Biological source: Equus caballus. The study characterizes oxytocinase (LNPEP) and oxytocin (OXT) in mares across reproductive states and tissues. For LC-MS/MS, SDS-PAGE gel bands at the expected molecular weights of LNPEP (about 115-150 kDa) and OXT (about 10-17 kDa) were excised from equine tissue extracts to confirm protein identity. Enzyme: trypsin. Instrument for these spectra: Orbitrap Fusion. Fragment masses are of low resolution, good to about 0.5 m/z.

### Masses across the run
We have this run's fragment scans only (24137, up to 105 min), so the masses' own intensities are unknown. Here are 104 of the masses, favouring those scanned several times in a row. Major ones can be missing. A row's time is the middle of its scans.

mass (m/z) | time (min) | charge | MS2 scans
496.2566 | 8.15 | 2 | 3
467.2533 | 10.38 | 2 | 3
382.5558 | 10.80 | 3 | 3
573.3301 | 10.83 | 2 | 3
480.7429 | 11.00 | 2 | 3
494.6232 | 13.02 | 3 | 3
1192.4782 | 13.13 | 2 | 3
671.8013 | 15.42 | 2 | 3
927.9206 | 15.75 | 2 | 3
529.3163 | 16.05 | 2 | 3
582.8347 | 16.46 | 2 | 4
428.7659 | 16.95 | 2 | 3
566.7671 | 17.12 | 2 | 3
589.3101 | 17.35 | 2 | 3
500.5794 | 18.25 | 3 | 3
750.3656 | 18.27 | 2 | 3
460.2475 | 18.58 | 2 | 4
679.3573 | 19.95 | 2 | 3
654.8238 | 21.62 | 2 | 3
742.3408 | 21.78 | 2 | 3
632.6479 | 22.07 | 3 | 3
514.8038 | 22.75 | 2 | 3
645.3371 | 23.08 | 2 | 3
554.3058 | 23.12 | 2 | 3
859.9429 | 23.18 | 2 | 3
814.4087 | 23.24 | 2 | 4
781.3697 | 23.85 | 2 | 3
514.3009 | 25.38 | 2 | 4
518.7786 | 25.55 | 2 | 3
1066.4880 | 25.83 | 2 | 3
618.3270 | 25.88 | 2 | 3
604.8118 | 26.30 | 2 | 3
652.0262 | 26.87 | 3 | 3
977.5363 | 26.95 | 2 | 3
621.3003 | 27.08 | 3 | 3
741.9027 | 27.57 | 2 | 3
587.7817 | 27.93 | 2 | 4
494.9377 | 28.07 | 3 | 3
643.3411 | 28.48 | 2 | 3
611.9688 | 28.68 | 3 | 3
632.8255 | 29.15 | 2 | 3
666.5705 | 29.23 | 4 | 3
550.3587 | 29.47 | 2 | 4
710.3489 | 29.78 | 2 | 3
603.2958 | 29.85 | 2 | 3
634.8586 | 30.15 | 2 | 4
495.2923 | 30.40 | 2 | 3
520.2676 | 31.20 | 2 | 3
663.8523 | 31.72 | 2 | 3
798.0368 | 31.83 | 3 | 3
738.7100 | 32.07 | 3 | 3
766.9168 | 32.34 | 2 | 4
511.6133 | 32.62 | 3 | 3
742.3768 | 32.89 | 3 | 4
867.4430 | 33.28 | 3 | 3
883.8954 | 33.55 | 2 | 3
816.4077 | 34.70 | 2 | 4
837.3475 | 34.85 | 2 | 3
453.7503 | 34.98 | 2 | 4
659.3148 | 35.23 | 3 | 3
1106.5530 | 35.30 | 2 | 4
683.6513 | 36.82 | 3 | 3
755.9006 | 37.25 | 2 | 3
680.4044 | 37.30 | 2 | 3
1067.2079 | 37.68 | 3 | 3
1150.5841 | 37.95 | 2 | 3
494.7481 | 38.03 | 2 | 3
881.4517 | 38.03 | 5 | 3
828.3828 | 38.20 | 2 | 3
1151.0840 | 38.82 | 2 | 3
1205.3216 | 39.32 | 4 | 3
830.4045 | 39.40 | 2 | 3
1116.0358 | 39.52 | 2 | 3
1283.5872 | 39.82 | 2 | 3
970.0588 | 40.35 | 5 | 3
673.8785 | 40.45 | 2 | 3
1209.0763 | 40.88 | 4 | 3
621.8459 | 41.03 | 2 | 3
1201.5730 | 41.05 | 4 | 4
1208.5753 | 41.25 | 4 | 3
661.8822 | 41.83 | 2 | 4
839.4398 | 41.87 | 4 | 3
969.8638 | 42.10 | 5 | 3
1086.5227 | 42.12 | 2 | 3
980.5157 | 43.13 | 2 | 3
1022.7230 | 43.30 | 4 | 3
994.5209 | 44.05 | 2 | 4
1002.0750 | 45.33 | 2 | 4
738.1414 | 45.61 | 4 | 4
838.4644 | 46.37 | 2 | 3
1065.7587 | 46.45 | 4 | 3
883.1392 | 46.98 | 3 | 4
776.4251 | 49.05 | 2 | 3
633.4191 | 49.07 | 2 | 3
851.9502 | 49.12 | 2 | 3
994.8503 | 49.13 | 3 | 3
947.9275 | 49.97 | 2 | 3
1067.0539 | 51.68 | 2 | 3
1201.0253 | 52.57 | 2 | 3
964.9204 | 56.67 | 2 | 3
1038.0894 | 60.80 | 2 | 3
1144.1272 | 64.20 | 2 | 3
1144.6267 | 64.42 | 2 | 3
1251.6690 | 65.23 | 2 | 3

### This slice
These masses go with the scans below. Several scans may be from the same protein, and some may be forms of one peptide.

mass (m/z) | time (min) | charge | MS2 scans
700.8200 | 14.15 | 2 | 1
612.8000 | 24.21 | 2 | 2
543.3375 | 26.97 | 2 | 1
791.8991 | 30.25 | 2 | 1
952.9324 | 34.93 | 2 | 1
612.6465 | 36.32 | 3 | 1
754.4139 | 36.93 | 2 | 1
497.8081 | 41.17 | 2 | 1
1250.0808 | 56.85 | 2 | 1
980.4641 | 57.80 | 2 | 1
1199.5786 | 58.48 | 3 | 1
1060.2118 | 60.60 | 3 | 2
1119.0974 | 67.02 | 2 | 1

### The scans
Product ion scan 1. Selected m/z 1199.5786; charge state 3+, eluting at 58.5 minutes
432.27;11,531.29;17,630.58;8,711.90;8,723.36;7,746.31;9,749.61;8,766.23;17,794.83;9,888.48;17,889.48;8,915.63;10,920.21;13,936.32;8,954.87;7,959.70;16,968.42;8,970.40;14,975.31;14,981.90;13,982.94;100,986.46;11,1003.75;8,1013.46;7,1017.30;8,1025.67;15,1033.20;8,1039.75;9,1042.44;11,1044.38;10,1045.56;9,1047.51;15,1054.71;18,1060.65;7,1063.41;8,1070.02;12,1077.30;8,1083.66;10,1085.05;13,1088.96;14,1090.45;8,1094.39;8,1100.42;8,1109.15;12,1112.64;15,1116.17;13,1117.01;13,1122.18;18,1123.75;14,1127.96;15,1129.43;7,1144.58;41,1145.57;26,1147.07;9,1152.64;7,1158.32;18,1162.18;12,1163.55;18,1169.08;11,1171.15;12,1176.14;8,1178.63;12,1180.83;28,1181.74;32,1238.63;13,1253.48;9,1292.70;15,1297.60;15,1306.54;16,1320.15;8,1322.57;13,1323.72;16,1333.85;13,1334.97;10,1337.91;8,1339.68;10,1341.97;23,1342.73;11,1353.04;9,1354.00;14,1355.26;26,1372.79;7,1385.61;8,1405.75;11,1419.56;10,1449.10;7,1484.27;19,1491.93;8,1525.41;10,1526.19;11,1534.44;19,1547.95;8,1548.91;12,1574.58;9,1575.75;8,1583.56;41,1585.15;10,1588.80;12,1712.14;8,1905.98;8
Match: ASGATILSTLANLEGEETFEASM(ox)LGQAEEVVQER - 90%
Source protein: T-complex protein 1 subunit alpha (TCP1, A0A3Q2HLJ5)
Assignments:
* 432.27 = y3
* 531.29 = y4
* 630.58 = y5
* 888.48 = y7
* 959.70 = y8
* 1144.58 = y10
* 1491.93 = y13
* 920.21 = y16^2
* 970.40 = y17^2
* 1127.96 = y20^2
* 1306.54 = y23^2
* 1341.97 = y24^2
* 1449.10 = y26^2
* 1548.91 = y28^2
* 915.63 = b10
* 986.46 = b11
* 1905.98 = b19
* 1355.26 = b27^2
* 1419.56 = b28^2
* 1484.27 = b29^2
* 1583.56 = b31^2
* 1712.14 = b33^2
* 1090.45 = y19-H2O^2
* 968.42 = b11-H2O
* 1083.66 = b12-NH3
* 889.48 = y7+i
* 1145.57 = y10+i

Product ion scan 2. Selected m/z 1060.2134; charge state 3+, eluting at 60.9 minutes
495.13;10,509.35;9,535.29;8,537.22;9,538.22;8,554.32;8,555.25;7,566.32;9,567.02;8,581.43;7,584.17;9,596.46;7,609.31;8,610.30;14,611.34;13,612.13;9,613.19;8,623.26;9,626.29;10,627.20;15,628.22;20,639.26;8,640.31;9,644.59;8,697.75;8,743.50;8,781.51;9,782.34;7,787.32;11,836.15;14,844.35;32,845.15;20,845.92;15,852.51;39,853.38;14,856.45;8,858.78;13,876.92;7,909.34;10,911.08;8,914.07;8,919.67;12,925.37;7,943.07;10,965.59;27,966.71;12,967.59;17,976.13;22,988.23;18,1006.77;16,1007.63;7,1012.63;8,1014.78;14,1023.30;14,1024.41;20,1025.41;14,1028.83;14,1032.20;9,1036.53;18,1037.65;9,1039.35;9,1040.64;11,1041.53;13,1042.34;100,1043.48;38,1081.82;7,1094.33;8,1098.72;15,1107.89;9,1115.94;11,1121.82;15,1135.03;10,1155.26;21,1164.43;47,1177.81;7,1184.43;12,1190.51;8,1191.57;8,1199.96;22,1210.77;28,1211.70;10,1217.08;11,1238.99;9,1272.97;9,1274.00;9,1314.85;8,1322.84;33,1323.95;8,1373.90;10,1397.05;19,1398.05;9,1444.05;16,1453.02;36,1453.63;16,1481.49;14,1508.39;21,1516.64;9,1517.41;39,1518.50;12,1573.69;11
Match: ILGQDNPSHNVFYSPVSISSALAM(ox)VFLGAK - 99%
Source protein: Serpin B8 (SERPINB9, A0A9L0RGU0)
Assignments:
* 535.29 = y5
* 781.51 = y7
* 852.51 = y8
* 965.59 = y9
* 1036.53 = y10
* 1210.77 = y12
* 1177.81 = y22^2
* 743.50 = b13^2
* 1028.83 = b19^2
* 1107.89 = b21^2
* 1164.43 = b22^2
* 1199.96 = b23^2
* 1453.02 = b27^2
* 1481.49 = b28^2
* 509.35 = b5-H2O
* 623.26 = b6-H2O
* 1322.84 = b25^2 or b12
* 853.38 = y8+i
* 966.71 = y9+i
* 1037.65 = y10+i
* 1211.70 = y12+i

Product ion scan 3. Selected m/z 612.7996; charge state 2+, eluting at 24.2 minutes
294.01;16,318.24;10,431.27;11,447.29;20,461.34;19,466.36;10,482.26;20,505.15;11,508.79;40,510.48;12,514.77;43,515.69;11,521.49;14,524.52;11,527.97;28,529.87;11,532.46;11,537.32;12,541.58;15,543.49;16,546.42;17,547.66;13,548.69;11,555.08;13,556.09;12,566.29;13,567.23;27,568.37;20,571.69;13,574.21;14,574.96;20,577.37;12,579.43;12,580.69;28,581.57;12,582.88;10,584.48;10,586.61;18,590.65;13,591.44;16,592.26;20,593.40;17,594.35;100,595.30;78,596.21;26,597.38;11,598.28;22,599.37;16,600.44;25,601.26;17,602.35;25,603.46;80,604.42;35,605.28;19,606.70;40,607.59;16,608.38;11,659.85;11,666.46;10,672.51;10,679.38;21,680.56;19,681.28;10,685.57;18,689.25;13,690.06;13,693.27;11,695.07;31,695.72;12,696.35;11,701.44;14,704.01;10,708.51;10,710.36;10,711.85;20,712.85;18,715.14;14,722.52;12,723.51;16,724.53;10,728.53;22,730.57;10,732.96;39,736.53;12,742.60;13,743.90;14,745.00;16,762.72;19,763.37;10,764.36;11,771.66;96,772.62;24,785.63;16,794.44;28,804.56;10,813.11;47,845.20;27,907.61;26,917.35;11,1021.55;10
Match: LGM(ox)LDAFEQGK - 90%
Source protein: Serpin B8 (SERPINB9, A0A9L0RGU0)
Assignments:
* 461.34 = y4
* 679.38 = y6
* 794.44 = y7
* 907.61 = y8
* 318.24 = b3
* 431.27 = b4
* 546.42 = b5
* 764.36 = b7
* 1021.55 = b9
* 603.46 = parent-H2O^2

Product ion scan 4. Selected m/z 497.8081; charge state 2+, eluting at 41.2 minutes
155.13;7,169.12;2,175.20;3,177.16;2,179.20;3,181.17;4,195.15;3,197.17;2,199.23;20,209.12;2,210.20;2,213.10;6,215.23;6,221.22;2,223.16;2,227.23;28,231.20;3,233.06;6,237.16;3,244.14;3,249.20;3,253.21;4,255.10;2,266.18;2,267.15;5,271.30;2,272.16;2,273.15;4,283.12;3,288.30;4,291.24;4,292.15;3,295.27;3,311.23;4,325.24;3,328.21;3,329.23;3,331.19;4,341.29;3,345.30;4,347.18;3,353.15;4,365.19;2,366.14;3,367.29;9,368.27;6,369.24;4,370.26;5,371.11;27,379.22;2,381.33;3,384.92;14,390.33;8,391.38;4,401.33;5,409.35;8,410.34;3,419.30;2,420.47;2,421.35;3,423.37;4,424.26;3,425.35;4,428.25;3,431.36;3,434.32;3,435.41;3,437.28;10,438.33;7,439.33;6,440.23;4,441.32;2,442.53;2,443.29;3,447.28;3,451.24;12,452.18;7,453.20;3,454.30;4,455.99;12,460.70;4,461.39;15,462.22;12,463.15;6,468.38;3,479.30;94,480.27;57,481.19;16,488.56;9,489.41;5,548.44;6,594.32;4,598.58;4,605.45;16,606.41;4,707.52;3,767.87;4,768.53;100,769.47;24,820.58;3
Match: LLYGFLIR - 99%
Source protein: Nicastrin (NCSTN, F6YW17)
Assignments:
* 175.20 = y1
* 288.30 = y2
* 401.33 = y3
* 548.44 = y4
* 605.45 = y5
* 768.53 = y6
* 384.92 = y6^2
* 227.23 = b2
* 390.33 = b3
* 447.28 = b4
* 594.32 = b5
* 707.52 = b6
* 820.58 = b7
* 199.23 = a2
* 606.41 = y5+i
* 769.47 = y6+i

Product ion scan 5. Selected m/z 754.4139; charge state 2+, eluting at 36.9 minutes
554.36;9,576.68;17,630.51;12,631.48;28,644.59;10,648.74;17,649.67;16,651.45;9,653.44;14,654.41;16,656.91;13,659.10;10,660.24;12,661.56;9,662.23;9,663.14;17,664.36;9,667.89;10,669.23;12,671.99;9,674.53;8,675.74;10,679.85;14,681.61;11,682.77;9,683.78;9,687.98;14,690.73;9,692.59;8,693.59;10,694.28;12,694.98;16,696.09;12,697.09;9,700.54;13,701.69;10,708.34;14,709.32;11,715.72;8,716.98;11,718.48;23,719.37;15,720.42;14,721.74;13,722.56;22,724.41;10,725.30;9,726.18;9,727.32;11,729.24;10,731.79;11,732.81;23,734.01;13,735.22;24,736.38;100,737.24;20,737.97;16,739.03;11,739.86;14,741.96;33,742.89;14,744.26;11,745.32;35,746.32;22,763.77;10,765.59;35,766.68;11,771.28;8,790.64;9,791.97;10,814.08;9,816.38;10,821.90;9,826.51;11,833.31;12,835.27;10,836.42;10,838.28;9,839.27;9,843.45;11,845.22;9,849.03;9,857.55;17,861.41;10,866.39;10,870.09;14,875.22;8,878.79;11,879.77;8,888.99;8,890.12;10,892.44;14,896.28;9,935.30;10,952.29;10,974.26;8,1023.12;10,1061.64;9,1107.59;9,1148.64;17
Match: VFLSGM(ox)GGLGLEIAK - 90%
Source protein: Ubiquitin-like modifier-activating enzyme 6 (UBA6, F6SA09)
Assignments:
* 630.51 = y6
* 857.55 = y9
* 1061.64 = y11
* 1148.64 = y12
* 651.45 = b6
* 708.34 = b7
* 765.59 = b8
* 745.32 = parent-H2O^2
* 766.68 = b8+i

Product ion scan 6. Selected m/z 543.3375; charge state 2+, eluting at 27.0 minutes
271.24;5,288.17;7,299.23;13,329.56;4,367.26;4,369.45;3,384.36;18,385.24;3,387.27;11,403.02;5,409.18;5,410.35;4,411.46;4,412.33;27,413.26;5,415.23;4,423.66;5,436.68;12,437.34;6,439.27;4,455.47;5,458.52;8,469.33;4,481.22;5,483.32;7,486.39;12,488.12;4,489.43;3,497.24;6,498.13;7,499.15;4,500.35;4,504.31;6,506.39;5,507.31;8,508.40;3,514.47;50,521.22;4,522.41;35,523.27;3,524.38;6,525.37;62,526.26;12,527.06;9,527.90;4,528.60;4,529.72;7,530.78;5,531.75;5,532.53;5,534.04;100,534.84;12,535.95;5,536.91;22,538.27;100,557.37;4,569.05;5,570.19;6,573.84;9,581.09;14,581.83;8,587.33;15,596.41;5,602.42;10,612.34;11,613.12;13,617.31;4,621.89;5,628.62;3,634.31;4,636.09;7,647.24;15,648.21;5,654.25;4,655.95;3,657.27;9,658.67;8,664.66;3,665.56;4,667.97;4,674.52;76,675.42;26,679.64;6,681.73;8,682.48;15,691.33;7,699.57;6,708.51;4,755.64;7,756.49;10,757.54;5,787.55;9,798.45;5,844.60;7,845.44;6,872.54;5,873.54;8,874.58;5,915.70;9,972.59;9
Match: IGAGISTVVLR - 99%
Source protein: Nicastrin (NCSTN, F6YW17)
Assignments:
* 288.17 = y2
* 387.27 = y3
* 486.39 = y4
* 587.33 = y5
* 674.52 = y6
* 787.55 = y7
* 844.60 = y8
* 915.70 = y9
* 972.59 = y10
* 299.23 = b4
* 412.33 = b5
* 798.45 = b9
* 469.33 = y4-NH3
* 534.04 = parent-H2O^2
* 413.26 = b5+i
* 675.42 = y6+i

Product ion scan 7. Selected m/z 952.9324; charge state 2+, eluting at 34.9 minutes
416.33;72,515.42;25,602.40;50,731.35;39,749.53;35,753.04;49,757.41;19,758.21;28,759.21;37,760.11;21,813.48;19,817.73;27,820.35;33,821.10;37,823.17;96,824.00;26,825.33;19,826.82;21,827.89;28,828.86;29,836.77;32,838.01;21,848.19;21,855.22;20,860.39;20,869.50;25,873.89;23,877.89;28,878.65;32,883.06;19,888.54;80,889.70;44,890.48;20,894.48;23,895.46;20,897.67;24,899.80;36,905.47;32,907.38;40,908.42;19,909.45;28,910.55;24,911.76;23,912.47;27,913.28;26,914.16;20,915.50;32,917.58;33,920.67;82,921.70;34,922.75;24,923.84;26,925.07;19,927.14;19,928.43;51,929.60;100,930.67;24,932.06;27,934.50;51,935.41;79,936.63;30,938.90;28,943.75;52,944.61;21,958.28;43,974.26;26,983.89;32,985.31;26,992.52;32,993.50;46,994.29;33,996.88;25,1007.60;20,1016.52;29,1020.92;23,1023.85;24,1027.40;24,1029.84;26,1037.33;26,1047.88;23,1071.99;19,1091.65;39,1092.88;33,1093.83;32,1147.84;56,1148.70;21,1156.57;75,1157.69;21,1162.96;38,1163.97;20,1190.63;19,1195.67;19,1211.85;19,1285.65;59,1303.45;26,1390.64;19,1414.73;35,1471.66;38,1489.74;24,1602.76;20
Match: FTLEEEYDM(ox)ESVLQR - 99%
Source protein: Serpin B8 (SERPINB9, A0A9L0RGU0)
Assignments:
* 416.33 = y3
* 515.42 = y4
* 602.40 = y5
* 878.65 = y7
* 993.50 = y8
* 1156.57 = y9
* 1285.65 = y10
* 1414.73 = y11
* 828.86 = y13^2
* 912.47 = b7
* 1027.40 = b8
* 1303.45 = b10
* 1390.64 = b11
* 1489.74 = b12
* 1602.76 = b13
* 894.48 = b7-H2O
* 1471.66 = b12-H2O
* 731.35 = y6 or b6-H2O
* 943.75 = parent-H2O^2
* 1157.69 = y9+i

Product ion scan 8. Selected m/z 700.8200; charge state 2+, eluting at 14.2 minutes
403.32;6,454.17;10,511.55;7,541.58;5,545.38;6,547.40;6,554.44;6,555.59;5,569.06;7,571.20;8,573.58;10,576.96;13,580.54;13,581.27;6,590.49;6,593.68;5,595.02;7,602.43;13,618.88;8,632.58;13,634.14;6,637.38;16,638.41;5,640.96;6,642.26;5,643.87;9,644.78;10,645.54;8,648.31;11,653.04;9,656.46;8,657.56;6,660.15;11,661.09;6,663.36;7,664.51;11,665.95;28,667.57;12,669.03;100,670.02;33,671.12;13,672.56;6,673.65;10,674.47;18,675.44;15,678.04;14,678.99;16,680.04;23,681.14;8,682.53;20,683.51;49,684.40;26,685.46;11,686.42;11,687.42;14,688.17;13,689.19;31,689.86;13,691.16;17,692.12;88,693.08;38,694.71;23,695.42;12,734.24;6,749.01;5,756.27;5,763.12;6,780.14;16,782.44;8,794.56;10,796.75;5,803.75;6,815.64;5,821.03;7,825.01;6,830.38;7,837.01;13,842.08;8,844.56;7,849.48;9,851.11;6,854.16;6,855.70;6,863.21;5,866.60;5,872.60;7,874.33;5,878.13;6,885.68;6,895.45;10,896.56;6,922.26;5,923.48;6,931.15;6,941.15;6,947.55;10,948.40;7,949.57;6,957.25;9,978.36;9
Match: FTAWTKPDC(cam)M(ox)K - 90%
Source protein: Serpin B8 (SERPINB9, A0A9L0RGU0)
Assignments:
* 454.17 = y3
* 569.06 = y4
* 895.45 = y7
* 576.96 = y9^2
* 947.55 = b8
* 692.12 = parent-H2O^2
* 896.56 = y7+i
* 948.40 = b8+i

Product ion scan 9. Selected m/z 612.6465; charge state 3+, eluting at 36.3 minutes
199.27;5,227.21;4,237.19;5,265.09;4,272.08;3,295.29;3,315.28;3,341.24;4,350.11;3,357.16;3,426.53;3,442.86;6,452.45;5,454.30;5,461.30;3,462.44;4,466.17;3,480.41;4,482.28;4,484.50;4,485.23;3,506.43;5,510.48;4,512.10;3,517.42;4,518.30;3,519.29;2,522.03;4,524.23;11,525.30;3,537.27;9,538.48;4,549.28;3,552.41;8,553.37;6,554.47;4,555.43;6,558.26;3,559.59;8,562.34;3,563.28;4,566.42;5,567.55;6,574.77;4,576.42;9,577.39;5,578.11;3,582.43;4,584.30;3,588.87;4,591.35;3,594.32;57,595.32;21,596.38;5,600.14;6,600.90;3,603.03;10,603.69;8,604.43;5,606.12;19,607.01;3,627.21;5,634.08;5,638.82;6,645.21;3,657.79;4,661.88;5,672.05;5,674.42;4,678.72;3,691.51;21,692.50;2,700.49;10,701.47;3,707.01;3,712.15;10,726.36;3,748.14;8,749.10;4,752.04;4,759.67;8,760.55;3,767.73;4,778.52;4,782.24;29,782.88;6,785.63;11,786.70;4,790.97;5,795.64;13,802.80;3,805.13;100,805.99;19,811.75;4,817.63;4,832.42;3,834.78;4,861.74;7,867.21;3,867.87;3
Match: LINIDFTDPEESKWK with an M+1 precursor - 99%
Source protein: Prolyl endopeptidase (PREP, A0A9L0R1L6)
Assignments:
* 691.51 = y11^2
* 748.14 = y12^2
* 805.13 = y13^2
* 537.27 = y13^3
* 227.21 = b2
* 341.24 = b3
* 454.30 = b4

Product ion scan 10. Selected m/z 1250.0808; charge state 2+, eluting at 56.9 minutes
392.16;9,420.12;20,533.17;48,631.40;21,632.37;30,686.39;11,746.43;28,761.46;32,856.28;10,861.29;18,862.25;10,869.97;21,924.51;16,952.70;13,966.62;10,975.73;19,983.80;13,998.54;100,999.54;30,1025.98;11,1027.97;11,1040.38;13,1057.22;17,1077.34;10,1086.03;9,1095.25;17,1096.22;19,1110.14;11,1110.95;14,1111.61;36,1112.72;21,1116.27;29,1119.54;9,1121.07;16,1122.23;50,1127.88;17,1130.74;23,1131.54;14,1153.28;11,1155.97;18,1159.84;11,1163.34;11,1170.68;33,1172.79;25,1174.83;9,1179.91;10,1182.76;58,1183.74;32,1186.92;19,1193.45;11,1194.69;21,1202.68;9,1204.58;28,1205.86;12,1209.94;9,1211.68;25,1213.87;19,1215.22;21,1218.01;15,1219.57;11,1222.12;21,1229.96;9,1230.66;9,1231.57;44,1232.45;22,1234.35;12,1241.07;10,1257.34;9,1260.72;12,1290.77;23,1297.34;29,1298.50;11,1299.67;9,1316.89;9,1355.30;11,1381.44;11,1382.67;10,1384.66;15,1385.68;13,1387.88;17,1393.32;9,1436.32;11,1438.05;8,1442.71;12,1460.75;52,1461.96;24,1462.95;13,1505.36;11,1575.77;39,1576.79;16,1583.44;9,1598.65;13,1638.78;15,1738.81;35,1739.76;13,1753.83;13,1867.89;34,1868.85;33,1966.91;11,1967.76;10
Match: (ac)-VDYIVEYDYDAIHDDELTIR - 99%
Source protein: CD2-associated protein (CD2AP, F7AX25)
Assignments:
* 631.40 = y5
* 746.43 = y6
* 998.54 = y8
* 1111.61 = y9
* 1182.76 = y10
* 1460.75 = y12
* 1575.77 = y13
* 1738.81 = y14
* 869.97 = y14^2
* 1867.89 = y15
* 1966.91 = y16
* 1122.23 = y18^2
* 420.12 = b3
* 533.17 = b4
* 632.37 = b5
* 761.46 = b6
* 924.51 = b7
* 1202.68 = b9
* 1638.78 = b13
* 1753.83 = b14
* 1442.71 = y12-H2O
* 1170.68 = y19-H2O^2
* 392.16 = a3
* 1241.07 = parent-H2O^2
* 999.54 = y8+i
* 1112.72 = y9+i
* 1183.74 = y10+i
* 1576.79 = y13+i
* 1739.76 = y14+i
* 1967.76 = y16+i

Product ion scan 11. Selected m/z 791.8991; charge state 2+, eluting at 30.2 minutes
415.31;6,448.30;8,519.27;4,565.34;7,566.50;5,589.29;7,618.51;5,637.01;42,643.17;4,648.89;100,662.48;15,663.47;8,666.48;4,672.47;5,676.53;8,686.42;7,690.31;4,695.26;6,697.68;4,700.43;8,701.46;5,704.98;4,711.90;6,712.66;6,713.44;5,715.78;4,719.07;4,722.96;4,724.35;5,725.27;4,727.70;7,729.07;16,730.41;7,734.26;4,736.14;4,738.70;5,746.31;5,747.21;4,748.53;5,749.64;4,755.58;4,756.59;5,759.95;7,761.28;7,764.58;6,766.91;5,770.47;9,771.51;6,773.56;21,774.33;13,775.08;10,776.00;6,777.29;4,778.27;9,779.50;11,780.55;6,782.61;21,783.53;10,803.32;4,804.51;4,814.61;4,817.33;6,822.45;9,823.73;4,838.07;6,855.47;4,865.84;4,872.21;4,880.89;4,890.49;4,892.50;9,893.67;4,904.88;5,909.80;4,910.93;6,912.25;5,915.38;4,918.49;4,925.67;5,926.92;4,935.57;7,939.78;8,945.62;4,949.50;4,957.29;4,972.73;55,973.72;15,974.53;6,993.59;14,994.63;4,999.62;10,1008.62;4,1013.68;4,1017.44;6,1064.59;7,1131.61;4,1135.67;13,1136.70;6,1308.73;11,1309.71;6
Match: FYHAELEQLSFAK - 99%
Source protein: Serpin B8 (SERPINB9, A0A9L0RGU0)
Assignments:
* 565.34 = y5
* 822.45 = y7
* 935.57 = y8
* 1064.59 = y9
* 1135.67 = y10
* 637.01 = y11^2
* 448.30 = b3
* 519.27 = b4
* 761.28 = b6
* 890.49 = b7
* 1131.61 = b9
* 676.53 = y6-NH3
* 1136.70 = y10+i

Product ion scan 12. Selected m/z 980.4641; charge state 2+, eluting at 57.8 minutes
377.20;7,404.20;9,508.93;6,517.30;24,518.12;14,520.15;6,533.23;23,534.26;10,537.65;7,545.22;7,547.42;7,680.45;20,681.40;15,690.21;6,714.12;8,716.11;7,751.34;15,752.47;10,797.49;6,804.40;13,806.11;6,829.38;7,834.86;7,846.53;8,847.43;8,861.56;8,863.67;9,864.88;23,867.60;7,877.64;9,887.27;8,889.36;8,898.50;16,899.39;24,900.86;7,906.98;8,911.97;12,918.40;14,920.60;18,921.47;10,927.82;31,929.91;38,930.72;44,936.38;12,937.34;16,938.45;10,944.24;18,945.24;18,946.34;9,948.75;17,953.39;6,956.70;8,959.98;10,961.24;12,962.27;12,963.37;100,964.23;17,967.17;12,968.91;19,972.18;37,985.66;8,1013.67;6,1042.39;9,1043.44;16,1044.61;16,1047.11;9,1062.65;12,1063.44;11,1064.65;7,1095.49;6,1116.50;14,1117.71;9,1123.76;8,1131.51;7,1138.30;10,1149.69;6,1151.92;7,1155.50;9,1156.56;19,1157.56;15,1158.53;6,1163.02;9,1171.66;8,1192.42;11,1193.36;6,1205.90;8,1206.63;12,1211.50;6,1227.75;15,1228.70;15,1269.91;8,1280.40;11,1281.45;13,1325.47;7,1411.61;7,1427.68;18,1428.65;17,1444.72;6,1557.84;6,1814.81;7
Match: (ac)-M(ox)DVLSEANGSFAFC(cam)LLK - 99%
Source protein: Serpin B8 (SERPINB9, A0A9L0RGU0)
Assignments:
* 533.23 = y4
* 680.45 = y5
* 751.34 = y6
* 898.50 = y7
* 985.66 = y8
* 1156.56 = y10
* 1227.75 = y11
* 404.20 = b3
* 517.30 = b4
* 804.40 = b7
* 918.40 = b8
* 1062.65 = b10
* 1427.68 = b13
* 534.26 = y4+i
* 1157.56 = y10+i
* 1228.70 = y11+i
* 1428.65 = b13+i

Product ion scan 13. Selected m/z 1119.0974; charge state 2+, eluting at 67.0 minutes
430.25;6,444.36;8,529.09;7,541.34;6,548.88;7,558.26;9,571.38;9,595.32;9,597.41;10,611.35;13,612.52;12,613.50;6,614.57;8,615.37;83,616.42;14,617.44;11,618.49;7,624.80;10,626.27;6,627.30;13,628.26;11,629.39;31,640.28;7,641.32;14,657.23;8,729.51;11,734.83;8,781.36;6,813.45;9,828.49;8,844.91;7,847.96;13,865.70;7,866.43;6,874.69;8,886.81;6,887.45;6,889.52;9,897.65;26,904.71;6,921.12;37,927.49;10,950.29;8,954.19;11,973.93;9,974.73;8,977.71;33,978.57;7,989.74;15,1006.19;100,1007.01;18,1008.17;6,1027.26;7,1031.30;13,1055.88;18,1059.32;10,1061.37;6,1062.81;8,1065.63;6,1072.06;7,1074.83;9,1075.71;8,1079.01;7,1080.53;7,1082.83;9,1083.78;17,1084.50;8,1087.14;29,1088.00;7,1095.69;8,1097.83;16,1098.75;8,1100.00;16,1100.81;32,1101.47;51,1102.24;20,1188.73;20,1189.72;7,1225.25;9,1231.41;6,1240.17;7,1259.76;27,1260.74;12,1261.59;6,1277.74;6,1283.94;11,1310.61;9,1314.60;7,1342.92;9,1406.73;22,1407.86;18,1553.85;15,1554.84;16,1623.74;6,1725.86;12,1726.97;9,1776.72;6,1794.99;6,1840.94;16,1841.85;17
Match: IIGIN(deam)GDFFANM(ox)VVDAVLAIK - 98%
Source protein: T-complex protein 1 subunit alpha (TCP1, A0A3Q2HLJ5)
Assignments:
* 444.36 = y4
* 614.57 = y6
* 729.51 = y7
* 828.49 = y8
* 927.49 = y9
* 1188.73 = y11
* 1259.76 = y12
* 1406.73 = y13
* 1553.85 = y14
* 1725.86 = y16
* 1840.94 = y17
* 921.12 = y17^2
* 977.71 = y18^2
* 1006.19 = y19^2
* 1062.81 = y20^2
* 1310.61 = b12
* 1623.74 = b15
* 597.41 = y6-NH3
* 813.45 = b8-H2O
* 541.34 = a6
* 1189.72 = y11+i
* 1260.74 = y12+i
* 1407.86 = y13+i
* 1554.84 = y14+i
* 1726.97 = y16+i
* 1841.85 = y17+i

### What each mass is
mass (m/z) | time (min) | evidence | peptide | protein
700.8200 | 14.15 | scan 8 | FTAWTKPDC(cam)M(ox)K | SERPINB9
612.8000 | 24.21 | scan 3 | LGM(ox)LDAFEQGK | SERPINB9
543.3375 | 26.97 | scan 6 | IGAGISTVVLR | NCSTN
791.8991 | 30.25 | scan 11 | FYHAELEQLSFAK | SERPINB9
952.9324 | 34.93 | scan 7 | FTLEEEYDM(ox)ESVLQR | SERPINB9
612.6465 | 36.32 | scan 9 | LINIDFTDPEESKWK with an M+1 precursor | PREP
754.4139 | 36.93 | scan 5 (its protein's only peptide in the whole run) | VFLSGM(ox)GGLGLEIAK | UBA6 (rests on one peptide)
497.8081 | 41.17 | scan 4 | LLYGFLIR | NCSTN
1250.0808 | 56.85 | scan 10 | (ac)-VDYIVEYDYDAIHDDELTIR | CD2AP
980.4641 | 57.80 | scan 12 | (ac)-M(ox)DVLSEANGSFAFC(cam)LLK | SERPINB9
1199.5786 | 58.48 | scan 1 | ASGATILSTLANLEGEETFEASM(ox)LGQAEEVVQER | TCP1
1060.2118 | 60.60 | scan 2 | ILGQDNPSHNVFYSPVSISSALAM(ox)VFLGAK | SERPINB9
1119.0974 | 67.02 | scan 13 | IIGIN(deam)GDFFANM(ox)VVDAVLAIK | TCP1

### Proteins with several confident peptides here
- Scans 1 and 13: 2 peptides of T-complex protein 1 subunit alpha (TCP1, A0A3Q2HLJ5). These scans cover residues 167-187 and 329-362 of its 563 residues.
- Scans 2, 3, 7, 8, 11 and 12: 6 peptides of Serpin B8 (SERPINB9, A0A9L0RGU0). These scans cover residues 7-53, 117-129, 257-267 and 278-303 of its 381 residues.
- Scans 4 and 6: 2 peptides of Nicastrin (NCSTN, F6YW17). These scans cover residues 397-407 and 514-521 of its 702 residues.